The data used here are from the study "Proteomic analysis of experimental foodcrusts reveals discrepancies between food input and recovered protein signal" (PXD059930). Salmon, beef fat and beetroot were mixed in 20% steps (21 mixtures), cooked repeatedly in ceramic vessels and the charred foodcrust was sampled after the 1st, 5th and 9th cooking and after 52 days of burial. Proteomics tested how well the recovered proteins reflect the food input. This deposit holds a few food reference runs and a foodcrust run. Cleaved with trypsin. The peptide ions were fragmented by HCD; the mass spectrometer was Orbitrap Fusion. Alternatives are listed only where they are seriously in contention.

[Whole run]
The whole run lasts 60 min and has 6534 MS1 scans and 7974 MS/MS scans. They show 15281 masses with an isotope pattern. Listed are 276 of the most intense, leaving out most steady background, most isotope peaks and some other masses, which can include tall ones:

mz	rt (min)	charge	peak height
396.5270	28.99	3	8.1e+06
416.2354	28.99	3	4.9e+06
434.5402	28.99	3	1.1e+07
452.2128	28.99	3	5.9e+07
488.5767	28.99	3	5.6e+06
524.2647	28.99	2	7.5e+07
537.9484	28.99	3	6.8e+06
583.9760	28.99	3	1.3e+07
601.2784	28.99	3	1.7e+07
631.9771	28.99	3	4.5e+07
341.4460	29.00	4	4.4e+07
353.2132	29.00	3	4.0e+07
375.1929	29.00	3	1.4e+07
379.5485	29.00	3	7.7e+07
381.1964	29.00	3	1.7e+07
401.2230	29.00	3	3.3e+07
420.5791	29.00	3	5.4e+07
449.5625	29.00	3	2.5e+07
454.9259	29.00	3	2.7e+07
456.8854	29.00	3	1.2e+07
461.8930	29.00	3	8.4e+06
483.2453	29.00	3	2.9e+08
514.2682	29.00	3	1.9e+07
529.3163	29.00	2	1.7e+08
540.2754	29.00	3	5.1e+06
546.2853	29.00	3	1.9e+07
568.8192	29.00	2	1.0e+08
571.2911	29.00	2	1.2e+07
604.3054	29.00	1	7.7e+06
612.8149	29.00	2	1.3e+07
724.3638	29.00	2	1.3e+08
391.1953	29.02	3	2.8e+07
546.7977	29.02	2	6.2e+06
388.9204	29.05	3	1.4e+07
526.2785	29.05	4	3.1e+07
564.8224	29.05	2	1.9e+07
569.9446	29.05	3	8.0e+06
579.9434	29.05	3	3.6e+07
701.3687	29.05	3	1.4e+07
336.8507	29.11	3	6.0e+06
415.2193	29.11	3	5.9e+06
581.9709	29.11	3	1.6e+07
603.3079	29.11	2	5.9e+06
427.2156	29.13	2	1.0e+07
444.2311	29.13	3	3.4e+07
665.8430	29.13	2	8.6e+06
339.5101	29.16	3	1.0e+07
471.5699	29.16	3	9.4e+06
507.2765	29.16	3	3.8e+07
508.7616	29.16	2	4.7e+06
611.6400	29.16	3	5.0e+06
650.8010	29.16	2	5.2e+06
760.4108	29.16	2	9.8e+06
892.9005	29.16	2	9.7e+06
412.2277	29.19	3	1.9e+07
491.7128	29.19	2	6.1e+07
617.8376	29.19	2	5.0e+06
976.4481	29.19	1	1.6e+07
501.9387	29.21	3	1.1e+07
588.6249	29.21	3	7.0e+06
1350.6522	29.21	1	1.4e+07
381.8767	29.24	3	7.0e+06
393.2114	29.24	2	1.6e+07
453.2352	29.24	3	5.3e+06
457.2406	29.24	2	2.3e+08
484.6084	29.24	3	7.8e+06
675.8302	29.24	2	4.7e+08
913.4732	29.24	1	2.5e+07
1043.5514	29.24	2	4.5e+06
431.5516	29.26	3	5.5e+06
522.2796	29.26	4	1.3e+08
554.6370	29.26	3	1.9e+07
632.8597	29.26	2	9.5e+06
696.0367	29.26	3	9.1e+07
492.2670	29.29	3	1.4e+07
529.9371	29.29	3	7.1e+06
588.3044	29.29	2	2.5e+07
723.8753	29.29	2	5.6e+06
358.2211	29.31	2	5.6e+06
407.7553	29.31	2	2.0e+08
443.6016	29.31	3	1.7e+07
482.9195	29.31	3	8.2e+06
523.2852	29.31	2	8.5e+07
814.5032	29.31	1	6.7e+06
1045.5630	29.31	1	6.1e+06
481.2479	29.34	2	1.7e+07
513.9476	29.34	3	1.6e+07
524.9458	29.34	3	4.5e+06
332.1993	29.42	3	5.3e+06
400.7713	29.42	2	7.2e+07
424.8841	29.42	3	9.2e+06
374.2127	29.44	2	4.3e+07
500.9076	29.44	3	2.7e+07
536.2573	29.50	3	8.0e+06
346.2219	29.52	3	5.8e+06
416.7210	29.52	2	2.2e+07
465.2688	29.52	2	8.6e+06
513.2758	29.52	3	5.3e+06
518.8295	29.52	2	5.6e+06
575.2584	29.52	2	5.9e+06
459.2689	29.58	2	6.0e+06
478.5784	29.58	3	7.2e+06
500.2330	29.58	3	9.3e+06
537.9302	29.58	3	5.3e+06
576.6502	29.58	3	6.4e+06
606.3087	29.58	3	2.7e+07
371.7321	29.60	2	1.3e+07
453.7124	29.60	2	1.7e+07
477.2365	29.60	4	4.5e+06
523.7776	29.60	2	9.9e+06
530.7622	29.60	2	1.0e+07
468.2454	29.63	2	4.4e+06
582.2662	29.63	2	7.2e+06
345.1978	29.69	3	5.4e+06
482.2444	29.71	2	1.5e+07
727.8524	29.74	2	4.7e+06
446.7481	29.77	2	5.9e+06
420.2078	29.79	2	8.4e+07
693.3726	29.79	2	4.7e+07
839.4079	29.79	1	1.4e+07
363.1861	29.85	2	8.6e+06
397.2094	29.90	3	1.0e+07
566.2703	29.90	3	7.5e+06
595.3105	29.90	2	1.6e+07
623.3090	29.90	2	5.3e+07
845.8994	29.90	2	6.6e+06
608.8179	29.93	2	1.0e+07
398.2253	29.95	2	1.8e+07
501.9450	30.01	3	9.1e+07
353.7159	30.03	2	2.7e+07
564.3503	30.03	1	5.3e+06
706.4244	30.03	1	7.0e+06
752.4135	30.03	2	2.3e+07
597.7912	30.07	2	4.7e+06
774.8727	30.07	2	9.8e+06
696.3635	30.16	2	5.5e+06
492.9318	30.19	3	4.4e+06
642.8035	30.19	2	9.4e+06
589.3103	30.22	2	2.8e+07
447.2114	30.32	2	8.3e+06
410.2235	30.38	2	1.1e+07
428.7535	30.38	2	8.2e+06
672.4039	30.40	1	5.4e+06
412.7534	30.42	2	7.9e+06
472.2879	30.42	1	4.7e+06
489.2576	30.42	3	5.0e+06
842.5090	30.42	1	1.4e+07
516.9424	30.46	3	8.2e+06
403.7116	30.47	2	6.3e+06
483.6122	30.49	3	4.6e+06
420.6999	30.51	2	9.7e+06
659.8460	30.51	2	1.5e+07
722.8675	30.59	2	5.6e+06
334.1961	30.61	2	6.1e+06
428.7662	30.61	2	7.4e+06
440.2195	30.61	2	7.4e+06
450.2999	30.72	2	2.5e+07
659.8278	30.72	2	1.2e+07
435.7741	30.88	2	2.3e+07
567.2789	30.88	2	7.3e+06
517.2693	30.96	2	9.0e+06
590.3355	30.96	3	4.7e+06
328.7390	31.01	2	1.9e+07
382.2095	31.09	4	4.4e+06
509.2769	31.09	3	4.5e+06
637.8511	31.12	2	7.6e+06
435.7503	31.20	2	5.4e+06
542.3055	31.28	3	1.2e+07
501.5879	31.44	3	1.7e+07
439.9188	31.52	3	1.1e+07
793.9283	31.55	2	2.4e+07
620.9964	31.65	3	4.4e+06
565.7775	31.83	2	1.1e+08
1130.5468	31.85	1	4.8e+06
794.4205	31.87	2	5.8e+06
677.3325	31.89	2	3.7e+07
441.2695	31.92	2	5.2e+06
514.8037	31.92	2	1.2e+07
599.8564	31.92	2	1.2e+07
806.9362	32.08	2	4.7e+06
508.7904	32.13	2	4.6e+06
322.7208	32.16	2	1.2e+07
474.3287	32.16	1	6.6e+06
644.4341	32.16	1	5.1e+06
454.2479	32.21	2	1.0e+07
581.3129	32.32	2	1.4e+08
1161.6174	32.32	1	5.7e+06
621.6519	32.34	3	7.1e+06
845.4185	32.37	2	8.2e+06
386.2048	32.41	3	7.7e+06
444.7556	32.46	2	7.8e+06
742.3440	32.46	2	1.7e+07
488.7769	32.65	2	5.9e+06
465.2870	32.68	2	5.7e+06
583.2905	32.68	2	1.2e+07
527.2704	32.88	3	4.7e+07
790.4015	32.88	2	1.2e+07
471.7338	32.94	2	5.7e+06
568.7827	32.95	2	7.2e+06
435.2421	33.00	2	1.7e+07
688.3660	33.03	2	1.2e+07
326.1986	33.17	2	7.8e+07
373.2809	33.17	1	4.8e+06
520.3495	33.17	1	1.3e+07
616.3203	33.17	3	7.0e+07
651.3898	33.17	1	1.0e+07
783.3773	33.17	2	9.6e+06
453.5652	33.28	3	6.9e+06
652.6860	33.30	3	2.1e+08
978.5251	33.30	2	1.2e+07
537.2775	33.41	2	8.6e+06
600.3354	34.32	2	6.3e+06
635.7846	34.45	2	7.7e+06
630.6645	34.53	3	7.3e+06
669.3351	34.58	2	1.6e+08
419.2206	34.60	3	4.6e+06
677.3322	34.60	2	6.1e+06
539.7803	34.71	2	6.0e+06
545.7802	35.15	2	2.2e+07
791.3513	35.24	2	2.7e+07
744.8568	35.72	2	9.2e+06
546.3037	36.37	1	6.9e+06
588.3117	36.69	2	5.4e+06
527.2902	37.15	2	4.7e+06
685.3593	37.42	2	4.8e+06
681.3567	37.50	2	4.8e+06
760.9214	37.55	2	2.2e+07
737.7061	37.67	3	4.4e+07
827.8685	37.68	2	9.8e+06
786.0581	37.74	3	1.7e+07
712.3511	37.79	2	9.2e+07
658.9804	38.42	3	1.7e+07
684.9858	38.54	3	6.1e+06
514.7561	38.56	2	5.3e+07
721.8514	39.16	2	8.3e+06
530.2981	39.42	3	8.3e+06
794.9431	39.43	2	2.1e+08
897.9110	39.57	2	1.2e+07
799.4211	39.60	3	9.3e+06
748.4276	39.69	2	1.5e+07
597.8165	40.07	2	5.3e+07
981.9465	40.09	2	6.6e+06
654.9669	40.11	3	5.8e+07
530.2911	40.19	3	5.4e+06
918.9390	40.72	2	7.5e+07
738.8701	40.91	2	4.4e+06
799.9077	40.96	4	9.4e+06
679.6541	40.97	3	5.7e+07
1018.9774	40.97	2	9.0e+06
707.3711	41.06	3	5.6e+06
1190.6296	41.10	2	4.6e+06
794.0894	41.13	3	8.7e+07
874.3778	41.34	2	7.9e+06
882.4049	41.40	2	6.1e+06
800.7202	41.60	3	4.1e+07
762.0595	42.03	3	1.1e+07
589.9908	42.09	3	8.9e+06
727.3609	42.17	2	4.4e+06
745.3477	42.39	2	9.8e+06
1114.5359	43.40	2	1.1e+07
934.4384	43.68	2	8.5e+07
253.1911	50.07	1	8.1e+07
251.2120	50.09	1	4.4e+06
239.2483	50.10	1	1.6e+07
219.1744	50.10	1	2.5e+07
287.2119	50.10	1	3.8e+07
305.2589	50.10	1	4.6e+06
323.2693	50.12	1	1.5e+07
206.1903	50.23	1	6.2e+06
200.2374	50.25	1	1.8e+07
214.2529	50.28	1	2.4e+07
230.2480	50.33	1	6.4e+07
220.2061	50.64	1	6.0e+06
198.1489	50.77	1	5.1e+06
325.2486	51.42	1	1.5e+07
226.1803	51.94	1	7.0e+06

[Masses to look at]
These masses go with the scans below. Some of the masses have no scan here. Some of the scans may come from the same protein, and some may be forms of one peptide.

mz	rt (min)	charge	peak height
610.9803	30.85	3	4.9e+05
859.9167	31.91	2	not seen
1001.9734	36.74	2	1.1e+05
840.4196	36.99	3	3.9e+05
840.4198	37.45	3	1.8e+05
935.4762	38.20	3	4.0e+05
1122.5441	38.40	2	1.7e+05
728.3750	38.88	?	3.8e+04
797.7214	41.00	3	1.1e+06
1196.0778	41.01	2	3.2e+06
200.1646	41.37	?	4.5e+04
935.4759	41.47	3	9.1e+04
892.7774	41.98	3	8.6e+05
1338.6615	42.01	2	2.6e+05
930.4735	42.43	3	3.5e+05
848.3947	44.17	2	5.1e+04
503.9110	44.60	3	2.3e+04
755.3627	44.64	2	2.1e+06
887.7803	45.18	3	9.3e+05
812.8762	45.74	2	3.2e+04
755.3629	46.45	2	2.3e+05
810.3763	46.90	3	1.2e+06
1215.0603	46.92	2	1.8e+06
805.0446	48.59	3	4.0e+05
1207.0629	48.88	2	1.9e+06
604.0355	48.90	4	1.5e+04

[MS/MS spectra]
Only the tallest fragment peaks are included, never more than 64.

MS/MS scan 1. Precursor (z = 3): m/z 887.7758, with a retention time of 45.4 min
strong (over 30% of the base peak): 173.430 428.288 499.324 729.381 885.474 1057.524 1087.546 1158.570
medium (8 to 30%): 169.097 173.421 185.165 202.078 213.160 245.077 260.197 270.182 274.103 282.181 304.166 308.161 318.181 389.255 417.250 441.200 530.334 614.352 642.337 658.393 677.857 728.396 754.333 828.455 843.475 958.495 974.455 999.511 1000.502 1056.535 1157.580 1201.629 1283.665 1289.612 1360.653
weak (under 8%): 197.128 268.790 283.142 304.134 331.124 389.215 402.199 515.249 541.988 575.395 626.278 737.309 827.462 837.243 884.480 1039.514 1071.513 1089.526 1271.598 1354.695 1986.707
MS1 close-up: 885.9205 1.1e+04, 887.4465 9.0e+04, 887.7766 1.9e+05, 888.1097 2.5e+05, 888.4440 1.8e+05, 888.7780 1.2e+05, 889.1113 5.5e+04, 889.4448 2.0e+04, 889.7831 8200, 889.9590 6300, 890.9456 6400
Ions assigned: 260.20 y2, 428.29 y4, 499.32 y5, 614.35 y6, 729.38 y7, 828.46 y8, 885.47 y9, 1000.50 y10, 1057.52 y11, 1158.57 y12, 1289.61 y13, 1360.65 y14, 213.16 b2, 270.18 b3, 417.25 b4, 530.33 b5, 658.39 b6, 843.48 b8, 958.50 b9, 1087.55 b10, 1039.51 y11-H2O, 1271.60 y13-H2O, 1283.67 b12-H2O, 1354.70 b13-H2O, 185.17 a2, 389.26 a4, 169.10 internal AP, 245.08 internal DE, 274.10 internal TGD, 282.18 internal PAL, 304.13 internal TAM, 304.17 internal VGF, 318.18 internal GFL, 331.12 internal TGDG
Match: IVGFLQGQDEITAMTGDGVN[+0.9840]DAPALK, probability 0.95

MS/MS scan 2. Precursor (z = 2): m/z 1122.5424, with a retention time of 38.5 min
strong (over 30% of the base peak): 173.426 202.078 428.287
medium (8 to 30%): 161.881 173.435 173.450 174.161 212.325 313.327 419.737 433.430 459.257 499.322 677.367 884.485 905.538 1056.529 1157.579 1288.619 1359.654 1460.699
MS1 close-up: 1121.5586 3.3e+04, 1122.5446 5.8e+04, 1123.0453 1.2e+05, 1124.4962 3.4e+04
Ions assigned: 428.29 y4, 499.32 y5, 884.49 y9, 1056.53 y11, 1157.58 y12, 1288.62 y13, 1359.65 y14, 1460.70 y15
Match: LQGQDEITAMTGDGVNDAPALK, probability 0.90

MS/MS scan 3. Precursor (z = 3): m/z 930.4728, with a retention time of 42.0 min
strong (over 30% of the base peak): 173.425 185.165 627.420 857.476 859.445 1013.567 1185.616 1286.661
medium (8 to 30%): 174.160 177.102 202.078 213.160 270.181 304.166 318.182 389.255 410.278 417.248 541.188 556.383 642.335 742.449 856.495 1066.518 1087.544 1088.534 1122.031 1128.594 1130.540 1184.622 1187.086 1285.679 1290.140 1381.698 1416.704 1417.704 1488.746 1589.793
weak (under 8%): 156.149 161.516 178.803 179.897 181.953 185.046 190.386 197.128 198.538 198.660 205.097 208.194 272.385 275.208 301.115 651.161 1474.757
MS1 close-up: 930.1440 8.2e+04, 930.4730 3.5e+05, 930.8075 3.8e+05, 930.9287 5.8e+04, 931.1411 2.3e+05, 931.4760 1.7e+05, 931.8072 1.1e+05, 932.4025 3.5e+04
Relative to scan 1, this peptide measures about 128.09 Da heavier. Shared peaks include that scan's b2, b3, b4 and b10. Shifted by that mass: that scan's y4 to 556.38 (y5 here), y5 to 627.42 (y6 here), y6 to 742.45 (y7 here), y7 to 857.48 (y8 here), y9 to 1013.57 (y10 here).
Ions assigned: 275.21 y2, 556.38 y5, 627.42 y6, 742.45 y7, 857.48 y8, 1013.57 y10, 1128.59 y11, 1185.62 y12, 1286.66 y13, 1417.70 y14, 1488.75 y15, 1589.79 y16, 1066.52 y21++, 1130.54 y22++, 1187.09 y23++, 213.16 b2, 270.18 b3, 417.25 b4, 1087.54 b10, 1122.03 y22-NH3++, 185.17 a2, 389.26 a4, 177.10 internal GF-CO, 205.10 internal GF, 301.12 internal GQD, 304.17 internal VGF, 318.18 internal GFL, 410.28 internal PALK
Match: IVGFLQGQDEITAMTGDGVN[+0.9840]DAPALKK, probability 0.98

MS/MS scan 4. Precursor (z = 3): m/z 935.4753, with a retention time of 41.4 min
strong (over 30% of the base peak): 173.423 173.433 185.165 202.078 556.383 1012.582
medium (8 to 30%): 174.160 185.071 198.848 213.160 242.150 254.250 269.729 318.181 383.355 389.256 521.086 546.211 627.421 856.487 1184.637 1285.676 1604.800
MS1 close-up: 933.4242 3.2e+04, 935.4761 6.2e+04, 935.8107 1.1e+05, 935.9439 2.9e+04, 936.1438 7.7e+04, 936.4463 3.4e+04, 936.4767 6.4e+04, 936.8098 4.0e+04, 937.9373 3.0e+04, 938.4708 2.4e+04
Relative to scan 3, this peptide measures about 15.01 Da heavier. Shared peaks include that scan's b2, y5 and y6. Moved by the same mass: scan 3's y16 to 1604.80.
Ions assigned: 556.38 y5, 627.42 y6, 856.49 y8, 1012.58 y10, 1184.64 y12, 1285.68 y13, 1604.80 y16, 213.16 b2, 185.17 a2, 318.18 internal GFL
Match: IVGFLQGQDEITAM[+15.9949]TGDGVNDAPALKK, probability 0.90

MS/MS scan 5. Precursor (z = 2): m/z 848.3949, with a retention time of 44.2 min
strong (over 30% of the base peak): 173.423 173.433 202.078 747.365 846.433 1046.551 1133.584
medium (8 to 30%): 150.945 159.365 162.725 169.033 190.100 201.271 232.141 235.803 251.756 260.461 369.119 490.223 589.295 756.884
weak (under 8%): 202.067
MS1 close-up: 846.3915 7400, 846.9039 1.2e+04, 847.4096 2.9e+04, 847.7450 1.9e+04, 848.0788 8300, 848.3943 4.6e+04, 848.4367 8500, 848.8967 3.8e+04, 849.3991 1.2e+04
Ions assigned: 232.14 y2, 490.22 y4, 589.30 y5, 747.37 y7, 846.43 y8, 1046.55 y10, 1133.58 y11
Match: ADDNFSSIVSAVEEGR, probability 0.90

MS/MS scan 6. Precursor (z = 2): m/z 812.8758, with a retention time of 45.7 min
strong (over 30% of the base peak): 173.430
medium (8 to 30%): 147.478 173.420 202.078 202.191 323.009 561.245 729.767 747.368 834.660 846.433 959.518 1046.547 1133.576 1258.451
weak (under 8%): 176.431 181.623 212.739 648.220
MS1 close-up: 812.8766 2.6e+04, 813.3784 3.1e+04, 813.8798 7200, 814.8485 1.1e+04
Against scan 5, this peptide measures about 71.04 Da lighter. The peaks in common include scan 5's y7, y8, y10 and y11.
Ions assigned: 747.37 y7, 846.43 y8, 959.52 y9, 1046.55 y10, 1133.58 y11, 648.22 b6-H2O
Match: DDNFSSIVSAVEEGR, probability 0.90

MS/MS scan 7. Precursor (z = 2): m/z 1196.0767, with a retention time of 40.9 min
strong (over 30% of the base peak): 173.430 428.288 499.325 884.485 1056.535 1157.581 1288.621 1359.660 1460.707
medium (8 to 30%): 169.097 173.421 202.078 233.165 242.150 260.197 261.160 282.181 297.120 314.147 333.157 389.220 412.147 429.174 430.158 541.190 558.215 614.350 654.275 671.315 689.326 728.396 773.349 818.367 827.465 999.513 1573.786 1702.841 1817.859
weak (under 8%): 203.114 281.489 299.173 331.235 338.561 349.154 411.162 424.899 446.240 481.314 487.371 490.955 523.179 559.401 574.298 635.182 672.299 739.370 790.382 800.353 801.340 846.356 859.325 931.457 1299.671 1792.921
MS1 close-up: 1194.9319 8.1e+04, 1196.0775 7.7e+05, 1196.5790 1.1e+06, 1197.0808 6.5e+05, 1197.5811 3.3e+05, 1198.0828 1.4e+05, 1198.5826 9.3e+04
Against scan 2, the neutral mass is about 147.07 Da heavier. The peaks in common include that scan's y4, y5, y9, y11, y12, y13, y14 and y15.
Ions assigned: 260.20 y2, 331.24 y3, 428.29 y4, 499.33 y5, 614.35 y6, 728.40 y7, 827.47 y8, 884.49 y9, 999.51 y10, 1056.54 y11, 1157.58 y12, 1288.62 y13, 1359.66 y14, 1460.71 y15, 1573.79 y16, 1702.84 y17, 1817.86 y18, 261.16 b2, 389.22 b3, 446.24 b4, 574.30 b5, 689.33 b6, 818.37 b7, 931.46 b8, 671.32 b6-H2O, 672.30 b6-NH3, 800.35 b7-H2O, 801.34 b7-NH3, 233.17 a2, 169.10 internal AP, 242.15 internal LQ, 282.18 internal PAL, 299.17 internal LQG, 314.15 internal QGQ, 429.17 internal QGQD, 430.16 internal GQDE
Match: FLQGQDEITAMTGDGVNDAPALK, probability 0.99

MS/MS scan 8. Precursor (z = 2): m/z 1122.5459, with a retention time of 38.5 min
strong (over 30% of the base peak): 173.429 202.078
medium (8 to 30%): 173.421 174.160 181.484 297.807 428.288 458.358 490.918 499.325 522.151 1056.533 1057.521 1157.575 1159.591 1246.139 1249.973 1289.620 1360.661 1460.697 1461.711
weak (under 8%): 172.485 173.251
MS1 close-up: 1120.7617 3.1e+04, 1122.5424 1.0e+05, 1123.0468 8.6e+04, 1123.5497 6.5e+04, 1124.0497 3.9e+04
The same precursor as scan 2 and at about the same time. The peaks in common include scan 2's y4, y5, y11, y12 and y15.
Ions assigned: 428.29 y4, 499.33 y5, 1056.53 y11, 1157.58 y12, 1460.70 y15, 1461.71 y15 isotope
Match: LQGQDEITAMTGDGVNDAPALK, probability 0.60

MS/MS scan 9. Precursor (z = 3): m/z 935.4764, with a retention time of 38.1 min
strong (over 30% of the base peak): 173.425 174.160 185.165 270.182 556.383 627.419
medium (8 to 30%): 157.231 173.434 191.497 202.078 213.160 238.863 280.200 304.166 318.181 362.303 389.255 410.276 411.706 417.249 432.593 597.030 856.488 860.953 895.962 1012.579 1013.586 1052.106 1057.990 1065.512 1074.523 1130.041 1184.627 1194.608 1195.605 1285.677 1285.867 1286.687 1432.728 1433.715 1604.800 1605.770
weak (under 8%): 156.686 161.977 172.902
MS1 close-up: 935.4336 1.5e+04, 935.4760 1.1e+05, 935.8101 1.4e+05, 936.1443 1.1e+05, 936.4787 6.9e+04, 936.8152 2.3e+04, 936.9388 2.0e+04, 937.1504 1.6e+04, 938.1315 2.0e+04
The same precursor as scan 4, but 3 min earlier. Shared peaks include scan 4's b2, y5, y6, y8, y10, y12, y13 and y16.
Ions assigned: 556.38 y5, 627.42 y6, 856.49 y8, 1012.58 y10, 1184.63 y12, 1285.68 y13, 1604.80 y16, 213.16 b2, 270.18 b3, 417.25 b4, 1065.51 y21-NH3++, 185.17 a2, 389.26 a4, 304.17 internal VGF, 318.18 internal GFL, 410.28 internal PALK, 1013.59 y10 isotope, 1286.69 y13 isotope
Match: IVGFLQGQDEITAM[+15.9949]TGDGVNDAPALKK, probability 0.90

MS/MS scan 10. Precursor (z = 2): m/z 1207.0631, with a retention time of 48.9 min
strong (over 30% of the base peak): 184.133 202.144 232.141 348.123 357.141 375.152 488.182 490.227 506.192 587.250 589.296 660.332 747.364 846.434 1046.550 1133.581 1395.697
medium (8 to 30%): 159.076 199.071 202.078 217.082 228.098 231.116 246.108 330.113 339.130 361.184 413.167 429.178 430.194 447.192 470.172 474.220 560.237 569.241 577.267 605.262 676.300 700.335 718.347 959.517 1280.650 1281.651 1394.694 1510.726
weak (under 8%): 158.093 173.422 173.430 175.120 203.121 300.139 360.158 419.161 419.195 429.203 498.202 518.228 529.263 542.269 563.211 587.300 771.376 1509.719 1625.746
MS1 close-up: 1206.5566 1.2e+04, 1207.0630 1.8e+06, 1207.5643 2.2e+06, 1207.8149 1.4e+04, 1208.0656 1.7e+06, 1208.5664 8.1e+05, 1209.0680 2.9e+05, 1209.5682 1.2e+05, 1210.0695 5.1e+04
Against scan 5, this peptide measures about 717.34 Da heavier. Recurring here: scan 5's y2, y4, y5, y7, y8, y10 and y11.
Ions assigned: 175.12 y1, 232.14 y2, 361.18 y3, 490.23 y4, 589.30 y5, 660.33 y6, 747.36 y7, 846.43 y8, 959.52 y9, 1046.55 y10, 1133.58 y11, 1280.65 y12, 1394.69 y13, 1509.72 y14, 159.08 b2, 246.11 b3, 375.15 b4, 506.19 b5, 605.26 b6, 718.35 b7, 158.09 y1-NH3, 228.10 b3-H2O, 357.14 b4-H2O, 488.18 b5-H2O, 587.25 b6-H2O, 700.34 b7-H2O, 771.38 b8-H2O, 577.27 a6, 199.07 internal SE-H2O, 203.12 internal MV-CO, 217.08 internal SE, 231.12 internal MV, 330.11 internal SEM-H2O, 348.12 internal SEM, 360.16 internal EMV, 419.16 internal ASEM, 447.19 internal SEMV, 1281.65 y12 isotope, 1395.70 y13 isotope
Match: SASEMVLADDNFSSIVSAVEEGR, probability 0.99

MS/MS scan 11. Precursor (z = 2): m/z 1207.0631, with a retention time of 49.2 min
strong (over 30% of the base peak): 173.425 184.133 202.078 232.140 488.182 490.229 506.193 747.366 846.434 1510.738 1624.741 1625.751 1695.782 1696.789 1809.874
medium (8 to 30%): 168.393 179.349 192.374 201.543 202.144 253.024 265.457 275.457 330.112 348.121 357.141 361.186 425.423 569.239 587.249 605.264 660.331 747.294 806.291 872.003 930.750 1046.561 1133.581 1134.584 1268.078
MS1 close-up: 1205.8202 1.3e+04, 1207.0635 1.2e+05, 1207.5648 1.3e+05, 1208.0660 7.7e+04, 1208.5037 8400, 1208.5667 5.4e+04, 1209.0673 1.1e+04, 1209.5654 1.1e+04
The same precursor as scan 10 and at about the same time. Recurring here: scan 10's y2, y3, y4, y6, y7, y8, y10 and y11.
Ions assigned: 232.14 y2, 361.19 y3, 490.23 y4, 660.33 y6, 747.37 y7, 846.43 y8, 1046.56 y10, 1133.58 y11, 1624.74 y15, 1695.78 y16, 506.19 b5, 605.26 b6, 357.14 b4-H2O, 488.18 b5-H2O, 587.25 b6-H2O, 330.11 internal SEM-H2O, 348.12 internal SEM, 1134.58 y11 isotope, 1625.75 y15 isotope
Match: SASEMVLADDNFSSIVSAVEEGR, probability 0.99

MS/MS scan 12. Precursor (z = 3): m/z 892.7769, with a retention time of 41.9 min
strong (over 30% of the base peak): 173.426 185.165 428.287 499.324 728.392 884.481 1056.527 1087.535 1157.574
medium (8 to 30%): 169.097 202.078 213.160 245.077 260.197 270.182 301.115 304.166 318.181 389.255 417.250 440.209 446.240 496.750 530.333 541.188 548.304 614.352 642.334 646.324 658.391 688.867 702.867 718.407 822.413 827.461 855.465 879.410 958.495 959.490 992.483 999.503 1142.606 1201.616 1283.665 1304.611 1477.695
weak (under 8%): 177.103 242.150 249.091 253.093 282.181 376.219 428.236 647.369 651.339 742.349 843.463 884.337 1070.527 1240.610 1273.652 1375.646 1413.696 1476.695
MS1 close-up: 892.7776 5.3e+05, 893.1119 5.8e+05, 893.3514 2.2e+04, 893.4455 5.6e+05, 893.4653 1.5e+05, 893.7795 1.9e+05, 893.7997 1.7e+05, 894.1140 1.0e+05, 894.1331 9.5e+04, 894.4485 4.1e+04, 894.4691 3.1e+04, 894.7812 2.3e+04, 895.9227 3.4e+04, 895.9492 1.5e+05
Compared with scan 4, the neutral mass is about 128.10 Da lighter. Recurring here: that scan's b2. Moved by the same mass: scan 4's y5 to 428.29 (y4 here), y6 to 499.32 (y5 here), y8 to 728.39 (y7 here), y10 to 884.48 (y9 here), y12 to 1056.53 (y11 here).
Ions assigned: 260.20 y2, 428.29 y4, 499.32 y5, 614.35 y6, 728.39 y7, 827.46 y8, 884.48 y9, 999.50 y10, 1056.53 y11, 1157.57 y12, 1304.61 y13, 1375.65 y14, 1476.70 y15, 213.16 b2, 270.18 b3, 417.25 b4, 530.33 b5, 658.39 b6, 843.46 b8, 958.50 b9, 1087.54 b10, 1240.61 y13-CH4SO, 1070.53 b10-NH3, 1283.67 b12-H2O, 185.17 a2, 389.26 a4, 169.10 internal AP, 242.15 internal LQ, 245.08 internal DE, 249.09 internal M[+15.9949]T, 282.18 internal PAL, 301.12 internal GQD, 304.17 internal VGF, 318.18 internal GFL, 446.24 internal GFLQ, 1477.70 y15 isotope
Match: IVGFLQGQDEITAM[+15.9949]TGDGVNDAPALK, probability 0.99

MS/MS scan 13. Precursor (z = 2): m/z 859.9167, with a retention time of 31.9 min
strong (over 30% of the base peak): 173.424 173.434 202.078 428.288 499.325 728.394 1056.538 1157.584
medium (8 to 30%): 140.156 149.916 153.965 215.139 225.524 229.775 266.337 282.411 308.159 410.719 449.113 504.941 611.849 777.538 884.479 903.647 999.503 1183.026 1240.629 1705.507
Relative to scan 12, the neutral mass is about 957.49 Da lighter. The peaks in common include scan 12's y4, y5, y7, y9, y10, y11 and y12.
Ions assigned: 428.29 y4, 499.33 y5, 728.39 y7, 884.48 y9, 999.50 y10, 1056.54 y11, 1157.58 y12, 215.14 a2
Match: EITAM[+15.9949]TGDGVNDAPALK, probability 0.90

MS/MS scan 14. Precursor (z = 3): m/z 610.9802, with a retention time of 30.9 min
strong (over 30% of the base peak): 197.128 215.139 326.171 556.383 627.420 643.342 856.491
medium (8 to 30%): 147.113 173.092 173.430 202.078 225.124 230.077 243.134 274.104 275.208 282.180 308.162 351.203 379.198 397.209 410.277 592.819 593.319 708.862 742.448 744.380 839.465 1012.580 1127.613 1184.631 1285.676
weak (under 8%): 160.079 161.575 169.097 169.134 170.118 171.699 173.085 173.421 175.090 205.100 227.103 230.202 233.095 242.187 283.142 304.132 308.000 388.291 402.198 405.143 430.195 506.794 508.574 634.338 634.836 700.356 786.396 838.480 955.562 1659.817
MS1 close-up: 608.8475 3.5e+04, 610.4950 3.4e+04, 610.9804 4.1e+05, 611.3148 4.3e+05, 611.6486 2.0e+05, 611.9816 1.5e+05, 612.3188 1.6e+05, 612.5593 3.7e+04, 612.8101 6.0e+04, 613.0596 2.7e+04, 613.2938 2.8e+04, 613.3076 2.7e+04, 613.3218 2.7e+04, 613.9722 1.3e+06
Relative to scan 3, this peptide measures about 958.48 Da lighter. Recurring here: scan 3's y2, y5, y6 and y7.
Ions assigned: 147.11 y1, 275.21 y2, 388.29 y3, 556.38 y5, 627.42 y6, 742.45 y7, 856.49 y8, 955.56 y9, 1012.58 y10, 506.79 y10++, 1127.61 y11, 1184.63 y12, 592.82 y12++, 1285.68 y13, 643.34 y13++, 708.86 y14++, 744.38 y15++, 243.13 b2, 838.48 y8-H2O, 839.47 y8-NH3, 634.34 y13-H2O++, 700.36 y14-NH3++, 786.40 y16-NH3++, 225.12 b2-H2O, 326.17 b3-H2O, 397.21 b4-H2O, 215.14 a2, 169.10 internal AP, 173.09 internal TA, 205.10 internal MT-CO, 230.08 internal ND, 233.10 internal MT, 242.19 internal LK, 274.10 internal TGD, 282.18 internal PAL, 304.13 internal TAM, 405.14 internal MTGD, 410.28 internal PALK, 593.32 y12++ isotope, 634.84 y13-H2O++ isotope
Match: EITAMTGDGVNDAPALKK, probability 0.99

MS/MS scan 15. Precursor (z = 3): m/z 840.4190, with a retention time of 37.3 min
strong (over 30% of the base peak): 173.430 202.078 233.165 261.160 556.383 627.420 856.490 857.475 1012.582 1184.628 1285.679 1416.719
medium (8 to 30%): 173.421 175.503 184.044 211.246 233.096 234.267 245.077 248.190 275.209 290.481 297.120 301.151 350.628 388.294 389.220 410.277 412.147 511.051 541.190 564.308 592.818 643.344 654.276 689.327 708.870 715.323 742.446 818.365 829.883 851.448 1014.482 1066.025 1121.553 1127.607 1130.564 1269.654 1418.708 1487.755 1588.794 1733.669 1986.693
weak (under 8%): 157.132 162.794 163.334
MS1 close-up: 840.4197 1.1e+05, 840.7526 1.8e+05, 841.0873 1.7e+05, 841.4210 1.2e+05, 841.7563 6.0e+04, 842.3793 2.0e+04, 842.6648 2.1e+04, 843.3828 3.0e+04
Against scan 7, the neutral mass is about 128.10 Da heavier. Recurring here: that scan's b2, b3, b6 and b7. Shifted by that mass: that scan's y2 to 388.29 (y3 here), y4 to 556.38 (y5 here), y5 to 627.42 (y6 here), y6 to 742.45 (y7 here), y7 to 856.49 (y8 here).
Ions assigned: 275.21 y2, 388.29 y3, 556.38 y5, 627.42 y6, 742.45 y7, 856.49 y8, 1012.58 y10, 1127.61 y11, 564.31 y11++, 1184.63 y12, 592.82 y12++, 1285.68 y13, 643.34 y13++, 1416.72 y14, 1487.76 y15, 1588.79 y16, 851.45 y17++, 1066.03 y21++, 261.16 b2, 389.22 b3, 689.33 b6, 818.37 b7, 233.17 a2, 233.10 internal MT, 245.08 internal DE, 410.28 internal PALK
Match: FLQGQDEITAMTGDGVNDAPALKK, probability 0.99

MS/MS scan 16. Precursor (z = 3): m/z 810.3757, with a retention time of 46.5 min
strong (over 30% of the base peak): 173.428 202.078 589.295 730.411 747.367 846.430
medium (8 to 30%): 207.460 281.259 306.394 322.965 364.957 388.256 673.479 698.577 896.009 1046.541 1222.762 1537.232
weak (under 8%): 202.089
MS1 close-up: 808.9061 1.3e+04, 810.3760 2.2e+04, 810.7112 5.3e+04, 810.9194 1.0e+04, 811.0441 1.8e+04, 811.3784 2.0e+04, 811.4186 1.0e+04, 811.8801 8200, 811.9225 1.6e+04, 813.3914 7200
Compared with scan 10, the neutral mass is about 15.99 Da heavier. Recurring here: scan 10's y5, y7, y8 and y10.
Ions assigned: 589.30 y5, 747.37 y7, 846.43 y8, 1046.54 y10
Match: SASEM[+15.9949]VLADDNFSSIVSAVEEGR, probability 0.60

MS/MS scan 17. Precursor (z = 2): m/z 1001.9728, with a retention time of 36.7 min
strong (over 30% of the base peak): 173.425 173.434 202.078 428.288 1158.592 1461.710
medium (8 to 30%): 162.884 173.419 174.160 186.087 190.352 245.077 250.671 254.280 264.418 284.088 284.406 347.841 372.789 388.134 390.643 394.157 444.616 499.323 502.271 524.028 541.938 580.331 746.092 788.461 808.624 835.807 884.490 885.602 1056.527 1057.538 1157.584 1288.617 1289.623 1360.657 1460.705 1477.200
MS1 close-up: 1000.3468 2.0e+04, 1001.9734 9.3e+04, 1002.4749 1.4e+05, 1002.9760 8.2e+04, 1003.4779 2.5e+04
Against scan 2, the neutral mass is about 241.14 Da lighter. The peaks in common include that scan's y4, y5, y9, y11, y12, y13 and y15.
Ions assigned: 428.29 y4, 499.32 y5, 884.49 y9, 1056.53 y11, 1157.58 y12, 1288.62 y13, 1460.71 y15, 186.09 b2, 284.09 b3-NH3, 1057.54 y11 isotope, 1158.59 y12 isotope, 1461.71 y15 isotope
Match: GQDEITAMTGDGVNDAPALK, probability 0.90

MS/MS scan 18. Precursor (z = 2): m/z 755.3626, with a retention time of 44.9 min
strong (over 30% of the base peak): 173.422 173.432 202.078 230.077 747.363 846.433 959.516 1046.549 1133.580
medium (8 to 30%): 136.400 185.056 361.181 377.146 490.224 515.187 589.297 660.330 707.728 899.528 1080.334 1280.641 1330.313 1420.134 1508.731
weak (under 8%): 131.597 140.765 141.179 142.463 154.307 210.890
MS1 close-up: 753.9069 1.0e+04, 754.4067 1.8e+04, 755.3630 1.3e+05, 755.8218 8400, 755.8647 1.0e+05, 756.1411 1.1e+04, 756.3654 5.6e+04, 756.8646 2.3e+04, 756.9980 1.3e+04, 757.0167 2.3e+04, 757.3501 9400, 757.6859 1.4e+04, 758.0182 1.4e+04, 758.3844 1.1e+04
Relative to scan 6, the neutral mass is about 115.03 Da lighter. Recurring here: scan 6's y7, y8, y9, y10 and y11.
Ions assigned: 361.18 y3, 490.22 y4, 589.30 y5, 660.33 y6, 747.36 y7, 846.43 y8, 959.52 y9, 1046.55 y10, 1133.58 y11, 1280.64 y12, 230.08 b2, 377.15 b3
Match: DNFSSIVSAVEEGR, probability 0.99

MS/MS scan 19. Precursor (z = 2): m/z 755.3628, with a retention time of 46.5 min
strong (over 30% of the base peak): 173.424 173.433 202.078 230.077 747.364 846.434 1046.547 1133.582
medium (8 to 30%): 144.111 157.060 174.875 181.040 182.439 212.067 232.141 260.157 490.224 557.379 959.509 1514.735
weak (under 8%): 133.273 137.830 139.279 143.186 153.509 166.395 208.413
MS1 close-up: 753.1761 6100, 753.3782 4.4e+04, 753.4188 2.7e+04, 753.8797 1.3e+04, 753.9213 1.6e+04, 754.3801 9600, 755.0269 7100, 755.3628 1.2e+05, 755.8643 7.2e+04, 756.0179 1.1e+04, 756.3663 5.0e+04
Same precursor as scan 18, but 2 min later. Shared peaks include scan 18's b2, y4, y7, y8, y9, y10 and y11.
Ions assigned: 232.14 y2, 490.22 y4, 747.36 y7, 846.43 y8, 959.51 y9, 1046.55 y10, 1133.58 y11, 230.08 b2, 212.07 b2-H2O
Match: DNFSSIVSAVEEGR, probability 0.99

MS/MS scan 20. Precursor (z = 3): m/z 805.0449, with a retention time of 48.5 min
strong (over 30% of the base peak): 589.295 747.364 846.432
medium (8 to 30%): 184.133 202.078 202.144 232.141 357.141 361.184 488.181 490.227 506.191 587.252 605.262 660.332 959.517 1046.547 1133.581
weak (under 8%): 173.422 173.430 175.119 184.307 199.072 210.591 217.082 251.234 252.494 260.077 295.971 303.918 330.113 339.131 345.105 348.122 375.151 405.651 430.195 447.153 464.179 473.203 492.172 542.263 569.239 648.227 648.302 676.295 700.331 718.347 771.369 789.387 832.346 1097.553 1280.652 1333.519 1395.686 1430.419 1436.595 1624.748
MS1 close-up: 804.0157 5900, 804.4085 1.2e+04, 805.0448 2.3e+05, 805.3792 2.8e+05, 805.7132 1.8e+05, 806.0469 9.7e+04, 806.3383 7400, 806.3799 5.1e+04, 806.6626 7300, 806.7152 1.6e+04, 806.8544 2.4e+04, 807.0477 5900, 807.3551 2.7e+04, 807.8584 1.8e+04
The same neutral mass as scan 10, at another charge and at about the same time. Recurring here: that scan's y5, y6, y7, y8, y9, y10, y11 and y12.
Ions assigned: 175.12 y1, 232.14 y2, 361.18 y3, 490.23 y4, 589.30 y5, 660.33 y6, 747.36 y7, 846.43 y8, 959.52 y9, 1046.55 y10, 1133.58 y11, 1280.65 y12, 1624.75 y15, 375.15 b4, 506.19 b5, 605.26 b6, 718.35 b7, 789.39 b8, 473.20 y4-NH3, 357.14 b4-H2O, 488.18 b5-H2O, 587.25 b6-H2O, 700.33 b7-H2O, 771.37 b8-H2O, 1436.60 b14-H2O, 199.07 internal SE-H2O, 217.08 internal SE, 330.11 internal SEM-H2O, 345.11 internal DDN, 348.12 internal SEM, 464.18 internal DNFS, 492.17 internal DDNF
Match: SASEMVLADDNFSSIVSAVEEGR, probability 0.99

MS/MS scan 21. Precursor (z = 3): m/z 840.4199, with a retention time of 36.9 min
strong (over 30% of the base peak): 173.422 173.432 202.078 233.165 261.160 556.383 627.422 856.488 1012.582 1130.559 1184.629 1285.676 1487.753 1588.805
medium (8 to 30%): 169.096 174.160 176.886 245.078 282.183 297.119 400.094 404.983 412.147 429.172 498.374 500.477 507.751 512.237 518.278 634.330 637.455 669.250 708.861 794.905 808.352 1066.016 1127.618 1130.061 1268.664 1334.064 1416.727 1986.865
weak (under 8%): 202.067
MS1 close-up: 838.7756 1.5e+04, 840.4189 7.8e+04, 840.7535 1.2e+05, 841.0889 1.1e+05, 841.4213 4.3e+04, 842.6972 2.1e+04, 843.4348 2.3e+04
The same precursor as scan 15 and at about the same time. Recurring here: scan 15's y10, y11, y12, y13, y14, y15, y16 and y21++.
Ions assigned: 556.38 y5, 627.42 y6, 856.49 y8, 1012.58 y10, 1127.62 y11, 1184.63 y12, 1285.68 y13, 1416.73 y14, 708.86 y14++, 1487.75 y15, 1588.81 y16, 794.91 y16++, 1066.02 y21++, 1130.06 y22++, 261.16 b2, 1268.66 y13-NH3, 634.33 y13-H2O++, 233.17 a2, 169.10 internal AP, 245.08 internal DE, 282.18 internal PAL, 429.17 internal QGQD, 1130.56 y22++ isotope
Match: FLQGQDEITAMTGDGVNDAPALKK, probability 0.99

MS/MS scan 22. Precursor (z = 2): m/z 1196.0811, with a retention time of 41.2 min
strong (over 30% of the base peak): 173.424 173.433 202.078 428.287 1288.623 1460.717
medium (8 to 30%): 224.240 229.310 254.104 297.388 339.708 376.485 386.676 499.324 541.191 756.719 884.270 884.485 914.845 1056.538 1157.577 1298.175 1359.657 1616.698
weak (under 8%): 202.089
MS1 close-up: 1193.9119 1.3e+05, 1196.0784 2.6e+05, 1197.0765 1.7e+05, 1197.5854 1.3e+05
The same precursor as scan 7 and at about the same time. The peaks in common include that scan's y4, y5, y9, y11, y12, y13, y14 and y15.
Ions assigned: 428.29 y4, 499.32 y5, 884.49 y9, 1056.54 y11, 1157.58 y12, 1288.62 y13, 1359.66 y14, 1460.72 y15
Match: FLQGQDEITAMTGDGVNDAPALK, probability 0.90

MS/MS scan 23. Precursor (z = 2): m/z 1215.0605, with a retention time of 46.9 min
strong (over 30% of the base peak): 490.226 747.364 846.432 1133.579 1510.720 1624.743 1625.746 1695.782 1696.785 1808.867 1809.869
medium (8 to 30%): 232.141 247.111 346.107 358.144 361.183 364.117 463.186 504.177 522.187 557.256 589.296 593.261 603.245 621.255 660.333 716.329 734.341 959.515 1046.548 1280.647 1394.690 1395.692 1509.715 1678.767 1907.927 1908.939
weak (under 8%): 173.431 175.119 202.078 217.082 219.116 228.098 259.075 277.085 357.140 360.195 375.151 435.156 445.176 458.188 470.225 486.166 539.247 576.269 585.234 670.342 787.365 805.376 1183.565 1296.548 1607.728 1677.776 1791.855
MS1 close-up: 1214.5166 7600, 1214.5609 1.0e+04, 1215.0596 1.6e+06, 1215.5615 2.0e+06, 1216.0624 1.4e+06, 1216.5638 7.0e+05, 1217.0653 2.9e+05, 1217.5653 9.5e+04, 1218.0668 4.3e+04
Against scan 20, this peptide measures about 15.99 Da heavier. Shared peaks include scan 20's y6, y7, y8, y9, y10, y11, y12 and y15. Moved by the same mass: scan 20's b5 to 522.19, b6 to 621.26, b7 to 734.34, b8 to 805.38.
Ions assigned: 175.12 y1, 232.14 y2, 361.18 y3, 490.23 y4, 589.30 y5, 660.33 y6, 747.36 y7, 846.43 y8, 959.52 y9, 1046.55 y10, 1133.58 y11, 1280.65 y12, 1394.69 y13, 1509.72 y14, 1624.74 y15, 1695.78 y16, 1808.87 y17, 1907.93 y18, 375.15 b4, 522.19 b5, 621.26 b6, 734.34 b7, 805.38 b8, 1296.55 b12, 1607.73 y15-NH3, 1677.78 y16-H2O, 1678.77 y16-NH3, 1791.86 y17-NH3, 228.10 b3-H2O, 357.14 b4-H2O, 458.19 b5-CH4SO, 504.18 b5-H2O, 557.26 b6-CH4SO, 603.25 b6-H2O, 670.34 b7-CH4SO, 716.33 b7-H2O, 787.37 b8-H2O, 593.26 a6, 217.08 internal SE, 219.12 internal M[+15.9949]V-CO, 247.11 internal M[+15.9949]V, 259.08 internal EM[+15.9949]-H2O, 277.09 internal EM[+15.9949], 346.11 internal SEM[+15.9949]-H2O, 360.20 internal M[+15.9949]VL, 364.12 internal SEM[+15.9949], 435.16 internal ASEM[+15.9949], 463.19 internal SEM[+15.9949]V, 1395.69 y13 isotope, 1510.72 y14 isotope, 1625.75 y15 isotope, 1696.79 y16 isotope, 1809.87 y17 isotope, 1908.94 y18 isotope
Match: SASEM[+15.9949]VLADDNFSSIVSAVEEGR, probability 0.99

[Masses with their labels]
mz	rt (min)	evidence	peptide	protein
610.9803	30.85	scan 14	EITAMTGDGVNDAPALKK	atp2a1l
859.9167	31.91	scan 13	EITAM[+15.9949]TGDGVNDAPALK	atp2a1l
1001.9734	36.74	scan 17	GQDEITAMTGDGVNDAPALK	atp2a1l
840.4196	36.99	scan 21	FLQGQDEITAMTGDGVNDAPALKK	atp2a1l
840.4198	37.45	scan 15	FLQGQDEITAMTGDGVNDAPALKK	atp2a1l
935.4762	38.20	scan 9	IVGFLQGQDEITAM[+15.9949]TGDGVNDAPALKK	atp2a1l
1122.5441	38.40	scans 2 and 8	LQGQDEITAMTGDGVNDAPALK	atp2a1l
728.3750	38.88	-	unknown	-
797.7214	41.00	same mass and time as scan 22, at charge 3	FLQGQDEITAMTGDGVNDAPALK	atp2a1l
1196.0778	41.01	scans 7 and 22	FLQGQDEITAMTGDGVNDAPALK	atp2a1l
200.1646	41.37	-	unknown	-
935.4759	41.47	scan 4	IVGFLQGQDEITAM[+15.9949]TGDGVNDAPALKK	atp2a1l
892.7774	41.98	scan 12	IVGFLQGQDEITAM[+15.9949]TGDGVNDAPALK	atp2a1l
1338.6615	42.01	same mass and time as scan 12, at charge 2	IVGFLQGQDEITAM[+15.9949]TGDGVNDAPALK	atp2a1l
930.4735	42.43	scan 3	IVGFLQGQDEITAMTGDGVN[+0.9840]DAPALKK	atp2a1l
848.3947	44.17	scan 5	ADDNFSSIVSAVEEGR	atp2a1l
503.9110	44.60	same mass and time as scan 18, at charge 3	DNFSSIVSAVEEGR	atp2a1l
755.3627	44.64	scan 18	DNFSSIVSAVEEGR	atp2a1l
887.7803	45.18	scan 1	IVGFLQGQDEITAMTGDGVN[+0.9840]DAPALK	atp2a1l
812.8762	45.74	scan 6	DDNFSSIVSAVEEGR	atp2a1l
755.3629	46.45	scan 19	DNFSSIVSAVEEGR	atp2a1l
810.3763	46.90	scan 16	SASEM[+15.9949]VLADDNFSSIVSAVEEGR (uncertain)	atp2a1l, if the peptide is right
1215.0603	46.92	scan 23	SASEM[+15.9949]VLADDNFSSIVSAVEEGR	atp2a1l
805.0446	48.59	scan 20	SASEMVLADDNFSSIVSAVEEGR	atp2a1l
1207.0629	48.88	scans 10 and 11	SASEMVLADDNFSSIVSAVEEGR	atp2a1l
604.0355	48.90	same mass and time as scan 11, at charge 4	SASEMVLADDNFSSIVSAVEEGR	atp2a1l

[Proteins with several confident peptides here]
- Scans 1, 2, 3, 4, 5, 6, 7, 9, 10, 11, 12, 13, 14, 15, 17, 18, 19, 20, 21, 22 and 23: 12 peptides of Calcium-transporting ATPase (atp2a1l, A0A1S3NFL1, Salmo salar). These scans cover residues 685-711 and 727-749 of its 993 residues. Scans 8 and 16 may belong here too.